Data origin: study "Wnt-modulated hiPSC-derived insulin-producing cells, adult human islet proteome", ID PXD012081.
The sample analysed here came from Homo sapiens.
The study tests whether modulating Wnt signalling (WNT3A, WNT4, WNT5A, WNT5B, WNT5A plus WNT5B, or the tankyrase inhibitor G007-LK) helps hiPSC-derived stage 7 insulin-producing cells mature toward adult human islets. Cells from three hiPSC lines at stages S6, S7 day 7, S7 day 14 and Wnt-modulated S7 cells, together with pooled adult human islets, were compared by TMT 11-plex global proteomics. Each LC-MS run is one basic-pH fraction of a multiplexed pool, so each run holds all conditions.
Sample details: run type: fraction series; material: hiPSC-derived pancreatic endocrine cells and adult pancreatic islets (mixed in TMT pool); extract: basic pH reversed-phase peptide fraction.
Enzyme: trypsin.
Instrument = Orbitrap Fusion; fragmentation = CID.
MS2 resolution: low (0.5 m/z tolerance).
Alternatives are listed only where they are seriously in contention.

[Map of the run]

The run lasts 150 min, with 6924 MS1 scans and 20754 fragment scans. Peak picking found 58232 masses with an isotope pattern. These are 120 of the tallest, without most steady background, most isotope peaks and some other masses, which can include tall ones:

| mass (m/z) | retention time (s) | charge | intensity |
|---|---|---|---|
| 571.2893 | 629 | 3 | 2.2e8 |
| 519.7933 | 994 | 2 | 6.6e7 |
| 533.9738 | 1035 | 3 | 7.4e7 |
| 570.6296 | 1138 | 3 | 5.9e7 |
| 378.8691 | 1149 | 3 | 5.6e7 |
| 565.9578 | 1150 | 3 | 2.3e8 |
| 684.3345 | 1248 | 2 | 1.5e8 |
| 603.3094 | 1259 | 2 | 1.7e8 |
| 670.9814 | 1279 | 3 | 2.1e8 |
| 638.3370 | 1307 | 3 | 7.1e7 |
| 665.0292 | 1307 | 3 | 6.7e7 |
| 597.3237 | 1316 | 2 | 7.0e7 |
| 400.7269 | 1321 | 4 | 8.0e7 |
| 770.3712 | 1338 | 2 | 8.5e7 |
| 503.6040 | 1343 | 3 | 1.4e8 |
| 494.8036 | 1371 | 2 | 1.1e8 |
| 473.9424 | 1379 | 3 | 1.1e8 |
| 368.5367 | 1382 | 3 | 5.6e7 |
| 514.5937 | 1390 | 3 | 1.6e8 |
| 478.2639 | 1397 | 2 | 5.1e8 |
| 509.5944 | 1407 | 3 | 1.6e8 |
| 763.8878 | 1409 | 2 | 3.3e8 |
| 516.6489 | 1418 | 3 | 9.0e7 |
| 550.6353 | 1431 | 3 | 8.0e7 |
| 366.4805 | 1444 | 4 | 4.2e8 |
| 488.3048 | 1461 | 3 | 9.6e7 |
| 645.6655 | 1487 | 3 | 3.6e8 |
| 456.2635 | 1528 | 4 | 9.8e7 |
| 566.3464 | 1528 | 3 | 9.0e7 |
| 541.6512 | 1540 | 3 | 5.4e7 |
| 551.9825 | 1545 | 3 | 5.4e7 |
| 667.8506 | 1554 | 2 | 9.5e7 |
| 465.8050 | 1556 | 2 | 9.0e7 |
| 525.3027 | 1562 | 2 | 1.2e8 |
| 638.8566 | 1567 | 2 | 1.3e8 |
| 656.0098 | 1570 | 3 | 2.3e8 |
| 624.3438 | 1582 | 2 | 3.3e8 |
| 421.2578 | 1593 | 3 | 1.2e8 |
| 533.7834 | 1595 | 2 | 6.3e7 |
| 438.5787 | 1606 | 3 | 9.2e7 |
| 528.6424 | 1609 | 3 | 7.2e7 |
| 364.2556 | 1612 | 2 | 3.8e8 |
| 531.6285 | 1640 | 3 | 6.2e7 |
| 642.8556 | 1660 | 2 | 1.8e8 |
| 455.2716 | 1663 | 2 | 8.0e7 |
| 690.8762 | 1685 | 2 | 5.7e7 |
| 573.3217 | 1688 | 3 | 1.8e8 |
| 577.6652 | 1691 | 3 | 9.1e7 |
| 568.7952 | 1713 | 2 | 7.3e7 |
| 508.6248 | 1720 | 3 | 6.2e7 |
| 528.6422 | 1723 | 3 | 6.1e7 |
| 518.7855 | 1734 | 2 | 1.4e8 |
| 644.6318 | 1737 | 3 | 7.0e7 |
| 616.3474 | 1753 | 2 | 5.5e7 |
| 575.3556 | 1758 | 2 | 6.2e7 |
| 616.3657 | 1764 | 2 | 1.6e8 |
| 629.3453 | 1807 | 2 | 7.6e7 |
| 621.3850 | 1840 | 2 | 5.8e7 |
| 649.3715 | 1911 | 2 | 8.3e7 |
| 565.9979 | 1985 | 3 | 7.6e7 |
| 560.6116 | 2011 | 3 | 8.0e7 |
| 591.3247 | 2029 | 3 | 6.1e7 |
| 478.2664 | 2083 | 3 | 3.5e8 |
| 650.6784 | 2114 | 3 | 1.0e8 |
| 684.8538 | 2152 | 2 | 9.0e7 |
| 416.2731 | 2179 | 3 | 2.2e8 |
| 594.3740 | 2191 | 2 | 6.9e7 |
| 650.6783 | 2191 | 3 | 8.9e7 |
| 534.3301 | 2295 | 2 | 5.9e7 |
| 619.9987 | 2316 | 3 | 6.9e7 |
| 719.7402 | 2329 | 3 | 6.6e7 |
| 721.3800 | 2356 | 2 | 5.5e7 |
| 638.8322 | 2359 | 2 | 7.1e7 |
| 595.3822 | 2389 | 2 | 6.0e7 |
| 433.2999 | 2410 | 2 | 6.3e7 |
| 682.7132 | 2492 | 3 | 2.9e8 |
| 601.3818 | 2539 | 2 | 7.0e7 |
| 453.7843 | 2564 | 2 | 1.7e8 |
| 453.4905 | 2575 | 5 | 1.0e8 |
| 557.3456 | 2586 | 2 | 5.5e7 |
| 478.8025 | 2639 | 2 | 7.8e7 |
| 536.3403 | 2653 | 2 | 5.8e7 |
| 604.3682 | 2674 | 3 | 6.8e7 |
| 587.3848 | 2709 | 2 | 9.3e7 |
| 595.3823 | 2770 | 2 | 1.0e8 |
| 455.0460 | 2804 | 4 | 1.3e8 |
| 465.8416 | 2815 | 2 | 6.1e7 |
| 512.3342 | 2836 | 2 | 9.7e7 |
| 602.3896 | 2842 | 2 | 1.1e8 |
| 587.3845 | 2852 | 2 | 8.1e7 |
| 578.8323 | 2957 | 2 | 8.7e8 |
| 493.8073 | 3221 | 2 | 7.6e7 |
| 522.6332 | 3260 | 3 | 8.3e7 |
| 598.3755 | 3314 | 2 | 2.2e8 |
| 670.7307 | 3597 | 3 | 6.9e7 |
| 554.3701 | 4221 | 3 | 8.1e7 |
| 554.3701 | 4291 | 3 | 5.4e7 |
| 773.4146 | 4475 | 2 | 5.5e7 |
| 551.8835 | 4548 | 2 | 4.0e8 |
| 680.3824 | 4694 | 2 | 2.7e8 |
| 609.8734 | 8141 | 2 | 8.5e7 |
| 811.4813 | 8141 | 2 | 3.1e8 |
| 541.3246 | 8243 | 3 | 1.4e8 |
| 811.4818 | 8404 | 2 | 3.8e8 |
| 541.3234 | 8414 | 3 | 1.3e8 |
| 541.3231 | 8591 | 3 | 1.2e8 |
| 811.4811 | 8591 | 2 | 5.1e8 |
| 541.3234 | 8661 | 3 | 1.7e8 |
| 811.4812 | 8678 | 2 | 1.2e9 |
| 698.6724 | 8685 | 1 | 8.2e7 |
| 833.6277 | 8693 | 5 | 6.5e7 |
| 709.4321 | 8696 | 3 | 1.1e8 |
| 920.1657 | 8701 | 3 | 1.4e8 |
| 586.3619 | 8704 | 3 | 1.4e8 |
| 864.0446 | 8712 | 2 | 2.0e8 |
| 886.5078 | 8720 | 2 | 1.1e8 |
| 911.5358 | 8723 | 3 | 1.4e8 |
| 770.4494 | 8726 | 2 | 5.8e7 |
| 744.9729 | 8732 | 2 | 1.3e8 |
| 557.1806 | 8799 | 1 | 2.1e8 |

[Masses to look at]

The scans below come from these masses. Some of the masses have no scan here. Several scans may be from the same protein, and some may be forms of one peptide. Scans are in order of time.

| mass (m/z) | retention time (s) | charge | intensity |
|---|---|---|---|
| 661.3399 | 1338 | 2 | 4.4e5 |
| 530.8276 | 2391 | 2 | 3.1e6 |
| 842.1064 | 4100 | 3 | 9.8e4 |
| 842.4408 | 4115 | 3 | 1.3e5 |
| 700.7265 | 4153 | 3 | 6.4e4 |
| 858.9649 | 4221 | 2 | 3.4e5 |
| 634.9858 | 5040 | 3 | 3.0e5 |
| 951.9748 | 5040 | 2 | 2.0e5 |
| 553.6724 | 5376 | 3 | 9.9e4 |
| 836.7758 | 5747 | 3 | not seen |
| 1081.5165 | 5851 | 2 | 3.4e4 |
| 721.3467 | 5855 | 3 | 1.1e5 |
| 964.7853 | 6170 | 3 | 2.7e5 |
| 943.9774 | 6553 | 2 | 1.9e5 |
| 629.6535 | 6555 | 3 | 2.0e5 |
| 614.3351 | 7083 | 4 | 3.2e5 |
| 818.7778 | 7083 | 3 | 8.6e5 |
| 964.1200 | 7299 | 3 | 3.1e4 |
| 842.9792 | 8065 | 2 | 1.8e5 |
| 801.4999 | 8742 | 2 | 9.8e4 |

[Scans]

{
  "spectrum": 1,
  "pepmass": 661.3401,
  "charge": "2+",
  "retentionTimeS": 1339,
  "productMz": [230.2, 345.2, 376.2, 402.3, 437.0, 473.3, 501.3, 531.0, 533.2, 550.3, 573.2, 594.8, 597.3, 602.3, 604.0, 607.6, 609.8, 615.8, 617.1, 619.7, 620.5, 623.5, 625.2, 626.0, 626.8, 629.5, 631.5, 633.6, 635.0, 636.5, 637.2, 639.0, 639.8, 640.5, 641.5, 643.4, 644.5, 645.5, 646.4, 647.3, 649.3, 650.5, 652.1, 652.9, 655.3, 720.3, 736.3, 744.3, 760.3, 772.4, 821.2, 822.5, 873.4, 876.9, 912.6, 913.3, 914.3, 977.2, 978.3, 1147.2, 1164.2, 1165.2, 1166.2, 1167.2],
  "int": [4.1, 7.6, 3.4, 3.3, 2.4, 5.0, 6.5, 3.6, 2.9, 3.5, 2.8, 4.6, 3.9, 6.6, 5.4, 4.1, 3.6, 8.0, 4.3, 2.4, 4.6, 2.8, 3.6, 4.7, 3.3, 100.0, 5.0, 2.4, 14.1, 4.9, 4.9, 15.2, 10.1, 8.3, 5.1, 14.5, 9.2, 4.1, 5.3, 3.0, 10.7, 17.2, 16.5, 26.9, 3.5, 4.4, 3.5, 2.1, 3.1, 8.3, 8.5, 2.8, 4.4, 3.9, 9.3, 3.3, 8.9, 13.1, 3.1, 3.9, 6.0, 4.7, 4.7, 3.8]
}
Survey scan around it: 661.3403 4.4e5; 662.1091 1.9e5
Candidate: [+229.1629]-DGVTGITC[+57.0215]NR 80% or [+229.1629]-DGVTGLTC[+57.0215]NR 20%
The sequence fits with Ile and with Leu.
Protein: Netrin-1 (NTN1, O95631) (or a close relative)
Ion assignments (top candidate): 652.1 precursor-H2O^2; 977.2 y9; 821.2 y7; 772.4 b6; 345.2 b1; 602.3 b4; 501.3 b3; 473.3 a3; 720.3 y6; 873.4 b7; 550.3 y4; 978.3 y9+i; 533.2 y4-NH3

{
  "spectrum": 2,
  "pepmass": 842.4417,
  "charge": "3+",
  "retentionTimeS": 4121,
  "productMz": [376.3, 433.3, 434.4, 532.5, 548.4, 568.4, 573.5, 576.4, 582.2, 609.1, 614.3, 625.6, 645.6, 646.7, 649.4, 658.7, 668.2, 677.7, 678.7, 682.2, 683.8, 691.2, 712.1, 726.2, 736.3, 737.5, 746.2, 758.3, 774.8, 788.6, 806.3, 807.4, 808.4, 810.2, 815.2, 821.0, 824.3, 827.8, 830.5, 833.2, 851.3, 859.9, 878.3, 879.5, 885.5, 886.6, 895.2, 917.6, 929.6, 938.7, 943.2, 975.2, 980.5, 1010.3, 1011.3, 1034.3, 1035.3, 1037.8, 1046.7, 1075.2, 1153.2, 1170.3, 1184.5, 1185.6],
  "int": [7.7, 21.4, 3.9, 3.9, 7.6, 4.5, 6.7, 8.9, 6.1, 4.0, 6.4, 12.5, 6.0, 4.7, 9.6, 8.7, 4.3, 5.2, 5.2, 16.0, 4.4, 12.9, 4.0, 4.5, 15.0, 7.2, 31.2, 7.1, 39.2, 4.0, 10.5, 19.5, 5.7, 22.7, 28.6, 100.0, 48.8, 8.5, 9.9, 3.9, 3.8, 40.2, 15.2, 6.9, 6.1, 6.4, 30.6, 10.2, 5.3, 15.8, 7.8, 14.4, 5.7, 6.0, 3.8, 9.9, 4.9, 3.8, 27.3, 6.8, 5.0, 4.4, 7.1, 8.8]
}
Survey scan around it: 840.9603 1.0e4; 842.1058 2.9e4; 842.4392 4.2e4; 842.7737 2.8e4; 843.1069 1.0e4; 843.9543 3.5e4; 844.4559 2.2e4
Candidate: [+229.1629]-K[+229.1629]M[+15.9949]ESLYQC[+57.0215]GFDDTVK[+229.1629] isolated at M+1 99%
Protein: Patatin-like phospholipase domain-containing protein 4 (PNPLA4, P41247)
Ion assignments: 859.9 b10^2; 975.2 b12^2; 691.2 y4; 806.3 y5; 917.6 b11^2; 576.4 y3; 376.3 y1; 1010.3 y7; 677.7 b7^2; 1170.3 y8; 1011.3 y7+i

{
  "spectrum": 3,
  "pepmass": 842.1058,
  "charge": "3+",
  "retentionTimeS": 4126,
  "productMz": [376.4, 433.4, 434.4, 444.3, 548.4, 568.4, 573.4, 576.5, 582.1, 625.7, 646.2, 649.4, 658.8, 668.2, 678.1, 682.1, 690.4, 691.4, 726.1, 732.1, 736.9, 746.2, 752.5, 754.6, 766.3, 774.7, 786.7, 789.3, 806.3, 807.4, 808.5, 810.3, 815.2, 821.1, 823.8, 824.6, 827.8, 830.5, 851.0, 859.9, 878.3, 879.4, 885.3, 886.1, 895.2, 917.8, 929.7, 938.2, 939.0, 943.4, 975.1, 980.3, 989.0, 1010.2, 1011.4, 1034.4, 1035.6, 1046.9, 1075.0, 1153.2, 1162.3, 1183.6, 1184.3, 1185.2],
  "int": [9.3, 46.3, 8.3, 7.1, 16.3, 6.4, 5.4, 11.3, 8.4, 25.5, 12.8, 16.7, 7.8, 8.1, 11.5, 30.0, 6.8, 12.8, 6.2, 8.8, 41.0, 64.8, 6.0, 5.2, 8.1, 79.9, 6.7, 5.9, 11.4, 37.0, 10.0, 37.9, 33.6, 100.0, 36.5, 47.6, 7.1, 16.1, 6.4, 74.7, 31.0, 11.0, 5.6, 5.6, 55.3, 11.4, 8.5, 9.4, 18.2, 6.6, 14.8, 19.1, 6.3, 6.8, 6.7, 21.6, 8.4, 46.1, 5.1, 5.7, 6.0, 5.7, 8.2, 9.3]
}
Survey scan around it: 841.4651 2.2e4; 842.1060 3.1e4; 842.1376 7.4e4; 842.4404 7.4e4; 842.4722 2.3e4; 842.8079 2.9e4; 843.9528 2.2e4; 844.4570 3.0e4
Candidate: [+229.1629]-K[+229.1629]M[+15.9949]ESLYQC[+57.0215]GFDDTVK[+229.1629] 98%
Protein: Patatin-like phospholipase domain-containing protein 4 (PNPLA4, P41247)
Ion assignments: 859.9 b10^2; 975.1 b12^2; 691.4 y4; 678.1 b7^2; 806.3 y5; 917.8 b11^2; 576.5 y3; 376.4 y1; 786.7 b9^2; 851.0 b10-H2O^2; 1075.0 b14^2

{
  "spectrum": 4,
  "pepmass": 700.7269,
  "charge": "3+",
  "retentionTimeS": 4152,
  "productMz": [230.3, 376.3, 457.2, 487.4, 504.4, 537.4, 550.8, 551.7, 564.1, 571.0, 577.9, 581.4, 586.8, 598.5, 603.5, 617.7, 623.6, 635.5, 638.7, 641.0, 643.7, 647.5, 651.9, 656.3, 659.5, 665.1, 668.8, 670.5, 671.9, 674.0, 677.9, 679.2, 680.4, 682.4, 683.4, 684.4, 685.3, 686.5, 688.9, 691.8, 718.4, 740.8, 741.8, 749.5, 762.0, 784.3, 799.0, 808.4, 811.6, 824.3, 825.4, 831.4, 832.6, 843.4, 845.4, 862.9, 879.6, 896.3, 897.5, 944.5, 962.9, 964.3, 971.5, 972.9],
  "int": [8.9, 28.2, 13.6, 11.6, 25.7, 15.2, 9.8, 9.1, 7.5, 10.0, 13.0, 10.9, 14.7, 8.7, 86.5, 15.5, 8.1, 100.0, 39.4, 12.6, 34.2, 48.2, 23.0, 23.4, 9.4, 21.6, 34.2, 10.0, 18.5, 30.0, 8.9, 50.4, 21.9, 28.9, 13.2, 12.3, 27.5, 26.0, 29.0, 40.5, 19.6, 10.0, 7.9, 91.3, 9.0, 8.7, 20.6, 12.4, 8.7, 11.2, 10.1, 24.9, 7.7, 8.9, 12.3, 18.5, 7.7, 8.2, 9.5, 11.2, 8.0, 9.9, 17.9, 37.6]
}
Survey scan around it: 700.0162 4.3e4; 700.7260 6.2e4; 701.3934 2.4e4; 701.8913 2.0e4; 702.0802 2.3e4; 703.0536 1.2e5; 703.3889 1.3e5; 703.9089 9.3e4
Candidate: [+229.1629]-LRVPGC[+57.0215]NQDLDVQK[+229.1629] 99%
Protein: Adrenocortical dysplasia protein homolog (ACD, Q96AP0)
Ion assignments: 635.5 b9^2; 749.5 b11^2; 603.5 y3; 691.8 b10^2; 376.3 y1; 504.4 y2; 831.4 y5; 799.0 b12^2; 718.4 y4; 862.9 b13^2; 577.9 b8^2; 598.5 b3; 879.6 y13^2; 832.6 y5+i

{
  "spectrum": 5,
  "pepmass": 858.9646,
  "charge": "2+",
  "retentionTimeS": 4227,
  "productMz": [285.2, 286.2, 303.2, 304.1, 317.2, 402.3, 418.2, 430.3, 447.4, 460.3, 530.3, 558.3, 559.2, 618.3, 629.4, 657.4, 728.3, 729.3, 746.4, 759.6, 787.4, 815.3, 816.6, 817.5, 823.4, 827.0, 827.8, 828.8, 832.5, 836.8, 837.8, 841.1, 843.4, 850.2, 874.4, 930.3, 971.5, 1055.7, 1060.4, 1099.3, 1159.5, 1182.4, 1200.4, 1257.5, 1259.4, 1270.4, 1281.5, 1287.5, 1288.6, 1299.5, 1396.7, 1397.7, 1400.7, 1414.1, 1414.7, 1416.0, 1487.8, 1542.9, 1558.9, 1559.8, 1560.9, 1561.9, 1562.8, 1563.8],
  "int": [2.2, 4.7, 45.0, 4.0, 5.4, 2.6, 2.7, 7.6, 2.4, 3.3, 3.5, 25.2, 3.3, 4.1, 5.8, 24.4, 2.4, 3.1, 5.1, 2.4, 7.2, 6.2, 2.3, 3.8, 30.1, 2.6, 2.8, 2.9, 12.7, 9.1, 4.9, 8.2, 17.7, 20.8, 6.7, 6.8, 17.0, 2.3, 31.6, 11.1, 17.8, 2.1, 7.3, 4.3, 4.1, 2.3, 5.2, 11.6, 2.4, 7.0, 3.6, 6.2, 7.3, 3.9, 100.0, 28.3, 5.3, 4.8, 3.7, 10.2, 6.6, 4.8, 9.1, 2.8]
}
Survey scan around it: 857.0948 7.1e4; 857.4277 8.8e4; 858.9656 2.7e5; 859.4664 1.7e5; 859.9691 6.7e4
Candidate: [+229.1629]-SLQVWQQTVDQR 99%
Protein: Centrosomal protein of 97 kDa (CEP97, Q8IW35)
Ion assignments: 1414.7 b10; 303.2 y2; 1060.4 y8; 558.3 b3; 657.4 b4; 850.2 precursor-H2O^2; 1159.5 y9; 843.4 b5; 971.5 b6; 1287.5 y10; 430.3 b2; 1400.7 y11; 1299.5 b9; 874.4 y7; 1397.7 b10-NH3; 815.3 a5; 629.4 a4; 317.2 b1; 746.4 y6; 1542.9 b11; 618.3 y5; 1396.7 b10-H2O; 530.3 a3; 559.2 b3+i; 729.3 y6-NH3; 418.2 y3; 402.3 a2; 728.3 y6-H2O; 1288.6 y10+i

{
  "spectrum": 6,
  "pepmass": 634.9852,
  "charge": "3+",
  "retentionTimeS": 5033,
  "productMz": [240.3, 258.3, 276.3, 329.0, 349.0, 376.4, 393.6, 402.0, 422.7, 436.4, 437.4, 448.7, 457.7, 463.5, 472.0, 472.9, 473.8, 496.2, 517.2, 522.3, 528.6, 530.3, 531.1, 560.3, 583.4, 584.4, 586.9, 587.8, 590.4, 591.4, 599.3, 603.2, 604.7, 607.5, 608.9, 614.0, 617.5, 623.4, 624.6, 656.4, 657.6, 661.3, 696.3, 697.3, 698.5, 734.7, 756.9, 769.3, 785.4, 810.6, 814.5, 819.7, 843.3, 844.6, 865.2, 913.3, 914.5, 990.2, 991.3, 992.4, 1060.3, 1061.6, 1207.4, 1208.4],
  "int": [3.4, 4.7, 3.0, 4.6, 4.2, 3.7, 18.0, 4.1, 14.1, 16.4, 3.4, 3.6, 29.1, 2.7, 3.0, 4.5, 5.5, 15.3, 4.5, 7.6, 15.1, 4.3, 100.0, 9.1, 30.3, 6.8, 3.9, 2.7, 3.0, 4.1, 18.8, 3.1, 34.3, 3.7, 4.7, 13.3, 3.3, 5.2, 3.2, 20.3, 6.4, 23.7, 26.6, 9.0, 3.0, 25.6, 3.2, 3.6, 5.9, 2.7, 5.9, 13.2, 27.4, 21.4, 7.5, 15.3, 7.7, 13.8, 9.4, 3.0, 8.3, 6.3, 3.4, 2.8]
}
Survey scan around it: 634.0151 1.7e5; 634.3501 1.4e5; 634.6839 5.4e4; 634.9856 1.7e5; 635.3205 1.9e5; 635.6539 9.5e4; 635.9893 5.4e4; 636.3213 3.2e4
Candidate: [+229.1629]-QVAQEQFFLM[+15.9949]C[+57.0215]TR 99%
Protein: Ubiquitin carboxyl-terminal hydrolase 9X (USP9X, Q93008)
Ion assignments: 531.1 b7^2; 604.7 b8^2; 583.4 y4; 457.7 b6^2; 843.3 y6; 696.3 y5; 734.7 b10^2; 661.3 b9^2; 656.4 b4; 436.4 y3; 496.2 y7^2; 913.3 b6; 528.6 b3; 990.2 y7; 991.3 y7+i; 697.3 y5+i; 914.5 b6+i; 584.4 y4+i; 814.5 b11^2; 785.4 b5; 437.4 y3+i; 276.3 y2

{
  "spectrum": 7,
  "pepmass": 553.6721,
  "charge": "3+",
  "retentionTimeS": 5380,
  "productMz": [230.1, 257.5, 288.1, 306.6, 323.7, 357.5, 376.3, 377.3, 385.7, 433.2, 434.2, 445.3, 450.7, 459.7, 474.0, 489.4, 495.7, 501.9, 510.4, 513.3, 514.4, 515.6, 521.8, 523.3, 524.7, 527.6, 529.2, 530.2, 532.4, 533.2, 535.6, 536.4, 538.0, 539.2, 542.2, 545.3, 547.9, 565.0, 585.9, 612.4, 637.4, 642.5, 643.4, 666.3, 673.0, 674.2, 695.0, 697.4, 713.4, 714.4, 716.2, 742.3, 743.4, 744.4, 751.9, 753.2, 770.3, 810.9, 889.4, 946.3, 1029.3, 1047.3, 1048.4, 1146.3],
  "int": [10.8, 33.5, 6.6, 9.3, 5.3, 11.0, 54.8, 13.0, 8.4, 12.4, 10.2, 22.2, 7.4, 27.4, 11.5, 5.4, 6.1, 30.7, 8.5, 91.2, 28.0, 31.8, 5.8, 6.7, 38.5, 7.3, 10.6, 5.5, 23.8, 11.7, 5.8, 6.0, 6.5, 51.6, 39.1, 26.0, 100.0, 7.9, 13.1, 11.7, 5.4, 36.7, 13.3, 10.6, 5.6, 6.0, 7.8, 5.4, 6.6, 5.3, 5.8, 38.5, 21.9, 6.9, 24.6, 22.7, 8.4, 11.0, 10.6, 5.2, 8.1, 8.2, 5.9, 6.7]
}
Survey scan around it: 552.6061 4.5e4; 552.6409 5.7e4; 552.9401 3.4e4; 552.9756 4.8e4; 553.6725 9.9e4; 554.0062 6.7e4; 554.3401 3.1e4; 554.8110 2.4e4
Candidate: [+229.1629]-VLGSGVFGTVHK[+229.1629] 99%
Protein: Receptor tyrosine-protein kinase erbB-3 (ERBB3, P21860)
Ion assignments: 547.9 precursor-H2O^3; 513.3 y2; 376.3 y1; 742.3 b6; 524.7 b9^2; 642.5 b11^2; 257.5 y2^2; 515.6 b9-H2O^2; 514.4 y2+i; 459.7 y6^2; 445.3 b7^2; 743.4 b6+i; 377.3 y1+i; 612.4 y3; 474.0 b8^2; 357.5 y4^2; 666.3 y11^2; 889.4 b7; 306.6 y6^3 or y3^2; 385.7 y5^2; 770.3 y5; 565.0 b10-H2O^2; 713.4 y4

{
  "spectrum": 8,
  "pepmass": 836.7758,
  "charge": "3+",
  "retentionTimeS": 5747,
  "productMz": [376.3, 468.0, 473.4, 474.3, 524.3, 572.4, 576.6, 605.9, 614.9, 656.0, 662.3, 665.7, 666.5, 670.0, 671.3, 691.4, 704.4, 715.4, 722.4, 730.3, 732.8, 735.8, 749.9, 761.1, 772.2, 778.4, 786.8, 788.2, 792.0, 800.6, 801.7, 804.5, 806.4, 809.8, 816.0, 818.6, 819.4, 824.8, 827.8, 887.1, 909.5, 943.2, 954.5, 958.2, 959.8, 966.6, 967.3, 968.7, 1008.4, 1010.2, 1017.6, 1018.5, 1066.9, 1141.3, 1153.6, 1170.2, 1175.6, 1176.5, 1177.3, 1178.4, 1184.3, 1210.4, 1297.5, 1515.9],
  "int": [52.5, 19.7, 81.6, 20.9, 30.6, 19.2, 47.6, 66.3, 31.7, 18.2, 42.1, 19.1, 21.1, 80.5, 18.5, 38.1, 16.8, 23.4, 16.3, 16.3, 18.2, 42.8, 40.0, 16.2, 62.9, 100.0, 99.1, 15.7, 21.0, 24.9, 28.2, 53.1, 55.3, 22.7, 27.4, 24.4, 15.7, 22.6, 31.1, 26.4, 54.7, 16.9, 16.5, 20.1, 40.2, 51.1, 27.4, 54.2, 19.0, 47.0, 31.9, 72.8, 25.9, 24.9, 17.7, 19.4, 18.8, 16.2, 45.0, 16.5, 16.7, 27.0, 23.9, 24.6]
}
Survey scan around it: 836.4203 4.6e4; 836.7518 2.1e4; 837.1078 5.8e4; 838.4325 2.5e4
Against scan 3, this peptide measures about 15.99 Da lighter. Shared peaks include that scan's y1, y3, y4 and y5. Moved by the same mass, divided by the ion's charge: that scan's b7^2 to 670.0, b9^2 to 778.4, b11^2 to 909.5, b12^2 to 967.3, b14^2 to 1066.9.
Candidate: [+229.1629]-K[+229.1629]MESLYQC[+57.0215]GFDDTVK[+229.1629] 99%
Protein: Patatin-like phospholipase domain-containing protein 4 (PNPLA4, P41247)
Ion assignments: 778.4 b9^2; 670.0 b7^2; 605.9 b6^2; 806.4 y5; 909.5 b11^2; 376.3 y1; 576.6 y3; 749.9 b8^2; 691.4 y4; 1017.6 b13^2; 524.3 b5^2; 967.3 b12^2; 887.1 y13-H2O^2; 1066.9 b14^2; 958.2 b12-H2O^2; 468.0 b4^2; 722.4 y10-H2O^2; 788.2 y11^2

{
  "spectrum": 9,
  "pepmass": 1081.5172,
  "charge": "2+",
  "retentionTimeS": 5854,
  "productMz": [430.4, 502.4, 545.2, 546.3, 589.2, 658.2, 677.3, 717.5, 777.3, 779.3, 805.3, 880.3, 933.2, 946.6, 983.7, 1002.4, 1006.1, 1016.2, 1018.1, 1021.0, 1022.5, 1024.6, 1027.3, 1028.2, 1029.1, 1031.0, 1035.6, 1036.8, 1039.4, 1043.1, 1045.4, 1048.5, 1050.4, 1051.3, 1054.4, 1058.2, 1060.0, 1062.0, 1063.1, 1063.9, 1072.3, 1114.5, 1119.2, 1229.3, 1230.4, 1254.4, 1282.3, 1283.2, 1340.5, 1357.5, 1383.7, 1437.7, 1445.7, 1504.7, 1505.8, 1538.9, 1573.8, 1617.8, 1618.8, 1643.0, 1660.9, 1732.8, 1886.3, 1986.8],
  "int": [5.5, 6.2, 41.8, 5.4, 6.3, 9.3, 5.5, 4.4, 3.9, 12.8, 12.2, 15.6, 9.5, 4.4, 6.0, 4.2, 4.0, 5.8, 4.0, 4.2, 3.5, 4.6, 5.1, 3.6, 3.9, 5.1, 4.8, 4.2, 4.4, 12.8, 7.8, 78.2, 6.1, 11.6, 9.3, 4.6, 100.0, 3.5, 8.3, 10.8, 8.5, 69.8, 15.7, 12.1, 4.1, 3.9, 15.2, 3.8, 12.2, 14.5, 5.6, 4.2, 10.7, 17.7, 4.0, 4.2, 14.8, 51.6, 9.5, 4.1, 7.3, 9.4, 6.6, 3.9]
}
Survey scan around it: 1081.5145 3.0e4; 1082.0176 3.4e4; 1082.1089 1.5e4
Candidate: [+229.1629]-AEDLFQDAYYQSPETR 99%
Protein: Probable bifunctional dTTP/UTP pyrophosphatase/methyltransferase protein (ASMTL, O95671)
Ion assignments: 1048.5 b7; 1114.5 y9; 1617.8 y13; 545.2 b3; 1504.7 y12; 880.3 y7; 1282.3 b9; 1573.8 b11; 1357.5 y11; 1043.1 y8; 1340.5 y11-NH3; 805.3 b5; 1229.3 y10; 1445.7 b10; 933.2 b6; 1618.8 y13+i; 1732.8 y14; 658.2 b4; 1072.3 precursor-H2O^2; 1660.9 b12; 589.2 y5; 502.4 y4; 546.3 b3+i; 717.5 y6; 1230.4 y10+i; 1505.8 y12+i; 1254.4 a9; 777.3 a5; 1283.2 b9+i

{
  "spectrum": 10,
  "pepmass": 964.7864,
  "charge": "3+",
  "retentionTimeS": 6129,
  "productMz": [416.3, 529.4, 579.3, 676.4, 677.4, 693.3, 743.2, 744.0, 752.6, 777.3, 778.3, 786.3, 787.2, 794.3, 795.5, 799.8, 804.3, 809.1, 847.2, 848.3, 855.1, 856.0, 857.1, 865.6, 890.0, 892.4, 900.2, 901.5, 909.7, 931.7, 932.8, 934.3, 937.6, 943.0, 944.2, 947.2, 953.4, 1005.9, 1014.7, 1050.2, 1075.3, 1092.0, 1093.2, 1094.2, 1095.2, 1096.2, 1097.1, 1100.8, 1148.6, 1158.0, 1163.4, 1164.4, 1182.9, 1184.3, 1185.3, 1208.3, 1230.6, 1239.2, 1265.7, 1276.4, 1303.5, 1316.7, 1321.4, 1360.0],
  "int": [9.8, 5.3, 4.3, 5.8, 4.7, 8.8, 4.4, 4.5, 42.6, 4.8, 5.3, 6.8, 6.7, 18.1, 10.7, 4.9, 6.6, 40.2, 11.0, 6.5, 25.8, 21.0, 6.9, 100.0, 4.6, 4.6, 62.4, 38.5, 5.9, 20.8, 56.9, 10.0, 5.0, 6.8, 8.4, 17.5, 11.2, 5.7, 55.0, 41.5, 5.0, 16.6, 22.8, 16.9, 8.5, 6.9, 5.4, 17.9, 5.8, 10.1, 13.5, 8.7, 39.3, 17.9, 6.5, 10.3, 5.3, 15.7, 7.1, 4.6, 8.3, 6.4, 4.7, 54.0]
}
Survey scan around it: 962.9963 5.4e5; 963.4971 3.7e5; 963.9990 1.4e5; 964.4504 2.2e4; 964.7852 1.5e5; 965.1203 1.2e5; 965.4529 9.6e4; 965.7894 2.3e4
Candidate: [+229.1629]-NHEESSETMNDLLAQVATNTDTSR 90%
Protein: AP-1 complex subunit gamma-like 2 (AP1G2, O75843)
Ion assignments: 865.6 b13^2; 1014.7 b16^2; 1360.0 b23^2; 752.6 b11^2 or y14^2; 1050.2 b17^2; 809.1 b12^2; 794.3 y7; 1100.8 b18^2; 1092.0 b18-NH3^2 or b18-H2O^2; 1163.4 y11; 795.5 y7+i; 1208.3 b20^2; 1158.0 b19^2; 693.3 y6; 1164.4 y11+i; 1265.7 b21^2; 1148.6 b19-H2O^2; 799.8 b12-H2O^2; 777.3 y7-NH3; 579.3 y5

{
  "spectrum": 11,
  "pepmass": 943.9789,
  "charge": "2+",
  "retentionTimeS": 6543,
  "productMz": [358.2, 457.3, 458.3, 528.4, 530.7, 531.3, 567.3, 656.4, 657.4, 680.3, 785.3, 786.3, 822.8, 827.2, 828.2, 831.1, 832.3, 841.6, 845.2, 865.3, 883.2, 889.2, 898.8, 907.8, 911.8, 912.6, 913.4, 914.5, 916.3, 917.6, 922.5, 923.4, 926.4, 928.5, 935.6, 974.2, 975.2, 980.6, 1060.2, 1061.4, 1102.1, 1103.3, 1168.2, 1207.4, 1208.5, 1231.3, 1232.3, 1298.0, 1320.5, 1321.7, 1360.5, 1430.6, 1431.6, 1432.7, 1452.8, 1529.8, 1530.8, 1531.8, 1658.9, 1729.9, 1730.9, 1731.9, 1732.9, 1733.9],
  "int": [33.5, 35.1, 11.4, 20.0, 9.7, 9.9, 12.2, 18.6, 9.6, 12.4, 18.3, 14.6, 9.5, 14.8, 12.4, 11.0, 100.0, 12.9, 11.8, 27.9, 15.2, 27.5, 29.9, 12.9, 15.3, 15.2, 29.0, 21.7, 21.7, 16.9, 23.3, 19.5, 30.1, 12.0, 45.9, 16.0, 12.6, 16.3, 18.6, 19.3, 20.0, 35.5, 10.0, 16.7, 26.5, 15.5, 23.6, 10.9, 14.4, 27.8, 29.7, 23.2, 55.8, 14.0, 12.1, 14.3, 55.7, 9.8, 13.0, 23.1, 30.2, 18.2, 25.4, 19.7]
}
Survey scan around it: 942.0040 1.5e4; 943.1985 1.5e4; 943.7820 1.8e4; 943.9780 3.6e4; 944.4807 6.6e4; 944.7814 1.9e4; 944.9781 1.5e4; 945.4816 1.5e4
Compared with scan 6, this peptide measures about 15.99 Da lighter. Shared peaks include scan 6's b3, b4, b5 and b6. Moved by the same mass: that scan's y4 to 567.3, y5 to 680.3.
Candidate: [+229.1629]-QVAQEQFFLMC[+57.0215]TR 99%
Protein: Ubiquitin carboxyl-terminal hydrolase 9X (USP9X, Q93008)
Ion assignments: 457.3 b2; 358.2 b1; 913.4 b6; 1430.6 y11; 914.5 b6+i; 528.4 b3; 656.4 b4; 785.3 b5; 1529.8 y12; 680.3 y5; 567.3 y4; 458.3 b2+i; 657.4 b4+i

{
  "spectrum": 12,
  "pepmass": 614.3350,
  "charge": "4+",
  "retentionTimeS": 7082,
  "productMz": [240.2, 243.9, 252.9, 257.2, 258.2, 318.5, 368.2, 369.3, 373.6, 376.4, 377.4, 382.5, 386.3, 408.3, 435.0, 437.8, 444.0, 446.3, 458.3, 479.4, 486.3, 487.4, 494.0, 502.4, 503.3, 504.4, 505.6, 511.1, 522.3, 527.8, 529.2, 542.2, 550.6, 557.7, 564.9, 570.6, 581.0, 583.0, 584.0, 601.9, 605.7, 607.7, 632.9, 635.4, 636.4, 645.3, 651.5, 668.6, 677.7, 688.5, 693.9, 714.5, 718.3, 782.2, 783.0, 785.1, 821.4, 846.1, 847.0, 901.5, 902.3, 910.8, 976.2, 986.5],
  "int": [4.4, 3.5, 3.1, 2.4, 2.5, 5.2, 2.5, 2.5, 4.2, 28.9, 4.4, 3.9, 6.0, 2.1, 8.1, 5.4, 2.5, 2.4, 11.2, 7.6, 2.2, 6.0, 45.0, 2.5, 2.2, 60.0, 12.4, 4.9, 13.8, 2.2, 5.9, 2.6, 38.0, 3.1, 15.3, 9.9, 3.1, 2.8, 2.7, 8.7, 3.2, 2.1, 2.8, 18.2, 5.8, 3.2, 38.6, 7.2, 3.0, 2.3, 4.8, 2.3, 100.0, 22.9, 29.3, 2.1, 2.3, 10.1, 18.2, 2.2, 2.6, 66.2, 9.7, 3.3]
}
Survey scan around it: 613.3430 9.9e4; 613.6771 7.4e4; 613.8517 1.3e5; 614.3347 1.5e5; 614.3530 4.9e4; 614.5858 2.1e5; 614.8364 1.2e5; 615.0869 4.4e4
Candidate: [+229.1629]-QEQVTAAVAHAVEQQMQK[+229.1629] 99%
Protein: Calcium homeostasis endoplasmic reticulum protein (CHERP, Q8IWX8)
Ion assignments: 718.3 b12^2; 910.8 b15^2; 504.4 y2; 376.4 y1; 635.4 y3; 505.6 y2+i; 976.2 b16^2; 668.6 b11^2; 636.4 y3+i; 377.4 y1+i; 632.9 b10^2; 714.5 b4; 785.1 y12^2

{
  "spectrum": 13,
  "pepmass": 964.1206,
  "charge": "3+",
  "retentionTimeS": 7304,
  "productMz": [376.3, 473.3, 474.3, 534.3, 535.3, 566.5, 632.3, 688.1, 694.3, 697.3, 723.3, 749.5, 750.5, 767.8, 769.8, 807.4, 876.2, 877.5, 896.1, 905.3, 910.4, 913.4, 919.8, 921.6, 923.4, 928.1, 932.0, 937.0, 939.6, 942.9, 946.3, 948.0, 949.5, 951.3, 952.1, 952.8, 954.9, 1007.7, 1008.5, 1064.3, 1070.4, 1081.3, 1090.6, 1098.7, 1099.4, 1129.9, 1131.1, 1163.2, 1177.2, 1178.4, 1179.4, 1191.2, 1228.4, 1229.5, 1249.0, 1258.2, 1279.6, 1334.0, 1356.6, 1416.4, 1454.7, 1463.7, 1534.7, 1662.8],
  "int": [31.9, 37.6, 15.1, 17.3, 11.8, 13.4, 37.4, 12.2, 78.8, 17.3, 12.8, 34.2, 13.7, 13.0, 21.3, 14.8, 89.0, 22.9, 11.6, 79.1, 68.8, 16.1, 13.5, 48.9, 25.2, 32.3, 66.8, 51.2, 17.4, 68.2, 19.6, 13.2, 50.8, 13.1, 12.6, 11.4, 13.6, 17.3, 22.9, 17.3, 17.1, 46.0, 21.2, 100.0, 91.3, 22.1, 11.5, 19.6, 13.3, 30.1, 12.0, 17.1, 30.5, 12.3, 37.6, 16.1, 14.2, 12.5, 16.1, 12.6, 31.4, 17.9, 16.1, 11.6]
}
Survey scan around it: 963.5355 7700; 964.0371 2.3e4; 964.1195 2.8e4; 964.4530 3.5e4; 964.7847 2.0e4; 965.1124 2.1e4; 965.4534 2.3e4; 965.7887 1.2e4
Candidate: [+229.1629]-EC[+57.0215]LPM[+15.9949]PSMNSAAQFC[+57.0215]NIC[+57.0215]SAK[+229.1629] 80% or [+229.1629]-EC[+57.0215]LPMPSM[+15.9949]NSAAQFC[+57.0215]NIC[+57.0215]SAK[+229.1629] 20%
The site of the modification is ambiguous.
Protein: Vacuolar protein sorting-associated protein 41 homolog (VPS41, P49754)
Ion assignments (top candidate): 1098.7 b17^2; 876.2 b5; 905.3 b14^2; 694.3 y4; 921.6 y6; 1081.3 y7 or y17^2; 1249.0 b20-H2O^2; 632.3 b3; 376.3 y1; 1228.4 y8; 1008.5 y16^2; 1129.9 y18^2; 1463.7 b11; 697.3 b10^2; 534.3 y3; 1356.6 y9; 1534.7 b12; 807.4 y5; 767.8 b12^2; 723.3 b11-H2O^2; 1229.5 y8+i; 1662.8 b13

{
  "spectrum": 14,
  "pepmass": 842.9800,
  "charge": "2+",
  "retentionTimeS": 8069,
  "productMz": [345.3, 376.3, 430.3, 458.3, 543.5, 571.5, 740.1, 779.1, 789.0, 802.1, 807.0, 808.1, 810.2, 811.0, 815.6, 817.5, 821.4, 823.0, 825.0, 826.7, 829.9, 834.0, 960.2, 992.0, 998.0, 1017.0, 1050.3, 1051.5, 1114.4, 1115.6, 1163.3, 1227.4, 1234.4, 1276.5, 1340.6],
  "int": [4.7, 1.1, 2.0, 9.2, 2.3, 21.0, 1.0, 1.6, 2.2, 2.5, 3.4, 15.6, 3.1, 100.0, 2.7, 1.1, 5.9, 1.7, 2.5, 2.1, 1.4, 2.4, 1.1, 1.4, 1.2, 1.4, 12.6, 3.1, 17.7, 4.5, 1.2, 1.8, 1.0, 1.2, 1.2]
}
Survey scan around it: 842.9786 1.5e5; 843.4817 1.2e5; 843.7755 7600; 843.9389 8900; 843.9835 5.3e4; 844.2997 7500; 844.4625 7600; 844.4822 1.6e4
Candidate: [+229.1629]-DLLPGPVTLVM[+15.9949]ER 99%
Protein: Threonylcarbamoyl-AMP synthase (YRDC, Q86U90)
Ion assignments: 571.5 b3; 1114.4 y10; 458.3 b2; 345.3 b1; 1115.6 y10+i; 834.0 precursor-H2O^2; 543.5 a3; 430.3 a2

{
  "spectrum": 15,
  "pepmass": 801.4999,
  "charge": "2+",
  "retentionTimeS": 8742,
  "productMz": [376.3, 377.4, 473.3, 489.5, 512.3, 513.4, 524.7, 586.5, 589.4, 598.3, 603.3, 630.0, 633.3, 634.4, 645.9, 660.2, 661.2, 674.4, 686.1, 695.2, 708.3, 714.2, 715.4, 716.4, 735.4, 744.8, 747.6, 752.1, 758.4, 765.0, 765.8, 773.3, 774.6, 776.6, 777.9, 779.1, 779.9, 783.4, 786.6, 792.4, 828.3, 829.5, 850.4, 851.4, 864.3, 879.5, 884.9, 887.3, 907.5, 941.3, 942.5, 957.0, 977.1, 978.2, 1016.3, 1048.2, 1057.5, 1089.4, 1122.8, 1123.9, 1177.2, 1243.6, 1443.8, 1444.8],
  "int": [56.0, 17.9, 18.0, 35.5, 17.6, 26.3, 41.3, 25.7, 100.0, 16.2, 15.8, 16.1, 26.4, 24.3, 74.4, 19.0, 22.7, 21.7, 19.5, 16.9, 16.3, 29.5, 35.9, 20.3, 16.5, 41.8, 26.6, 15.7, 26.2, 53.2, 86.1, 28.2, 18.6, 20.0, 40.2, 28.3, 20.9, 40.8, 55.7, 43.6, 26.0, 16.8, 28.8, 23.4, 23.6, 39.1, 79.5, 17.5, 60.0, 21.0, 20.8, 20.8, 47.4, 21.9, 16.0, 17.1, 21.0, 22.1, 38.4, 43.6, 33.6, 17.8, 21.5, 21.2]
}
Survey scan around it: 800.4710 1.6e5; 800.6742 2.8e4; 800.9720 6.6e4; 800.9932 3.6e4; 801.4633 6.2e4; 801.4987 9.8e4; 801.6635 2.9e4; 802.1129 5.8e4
Candidate: none found

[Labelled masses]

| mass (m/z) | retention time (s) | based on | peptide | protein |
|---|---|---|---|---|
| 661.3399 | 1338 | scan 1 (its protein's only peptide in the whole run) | [+229.1629]-DGVTGITC[+57.0215]NR (I or L uncertain) | NTN1 (or a close relative) (rests on one peptide) |
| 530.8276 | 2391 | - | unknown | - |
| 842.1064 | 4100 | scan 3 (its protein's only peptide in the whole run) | [+229.1629]-K[+229.1629]M[+15.9949]ESLYQC[+57.0215]GFDDTVK[+229.1629] | PNPLA4 (rests on one peptide) |
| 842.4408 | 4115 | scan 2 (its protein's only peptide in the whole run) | [+229.1629]-K[+229.1629]M[+15.9949]ESLYQC[+57.0215]GFDDTVK[+229.1629] isolated at M+1 | PNPLA4 (rests on one peptide) |
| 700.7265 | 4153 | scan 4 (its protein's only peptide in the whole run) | [+229.1629]-LRVPGC[+57.0215]NQDLDVQK[+229.1629] | ACD (rests on one peptide) |
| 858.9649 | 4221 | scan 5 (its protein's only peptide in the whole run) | [+229.1629]-SLQVWQQTVDQR | CEP97 (rests on one peptide) |
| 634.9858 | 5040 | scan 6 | [+229.1629]-QVAQEQFFLM[+15.9949]C[+57.0215]TR | USP9X |
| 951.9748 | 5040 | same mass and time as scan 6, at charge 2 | [+229.1629]-QVAQEQFFLM[+15.9949]C[+57.0215]TR | USP9X |
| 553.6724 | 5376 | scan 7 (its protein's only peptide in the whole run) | [+229.1629]-VLGSGVFGTVHK[+229.1629] | ERBB3 (rests on one peptide) |
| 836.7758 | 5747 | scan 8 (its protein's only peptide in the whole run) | [+229.1629]-K[+229.1629]MESLYQC[+57.0215]GFDDTVK[+229.1629] | PNPLA4 (rests on one peptide) |
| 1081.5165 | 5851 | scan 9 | [+229.1629]-AEDLFQDAYYQSPETR | ASMTL |
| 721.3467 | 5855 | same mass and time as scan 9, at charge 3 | [+229.1629]-AEDLFQDAYYQSPETR | ASMTL |
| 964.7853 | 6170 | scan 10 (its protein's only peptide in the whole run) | [+229.1629]-NHEESSETMNDLLAQVATNTDTSR | AP1G2 (rests on one peptide) |
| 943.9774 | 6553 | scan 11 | [+229.1629]-QVAQEQFFLMC[+57.0215]TR | USP9X |
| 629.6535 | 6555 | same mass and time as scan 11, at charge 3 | [+229.1629]-QVAQEQFFLMC[+57.0215]TR | USP9X |
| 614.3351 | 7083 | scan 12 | [+229.1629]-QEQVTAAVAHAVEQQMQK[+229.1629] | CHERP |
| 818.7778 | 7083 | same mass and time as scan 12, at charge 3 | [+229.1629]-QEQVTAAVAHAVEQQMQK[+229.1629] | CHERP |
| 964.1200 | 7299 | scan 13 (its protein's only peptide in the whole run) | [+229.1629]-EC[+57.0215]LPM[+15.9949]PSMNSAAQFC[+57.0215]NIC[+57.0215]SAK[+229.1629] (site uncertain) | VPS41 (rests on one peptide) |
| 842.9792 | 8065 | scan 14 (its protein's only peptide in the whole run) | [+229.1629]-DLLPGPVTLVM[+15.9949]ER | YRDC (rests on one peptide) |
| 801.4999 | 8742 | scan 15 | unknown | - |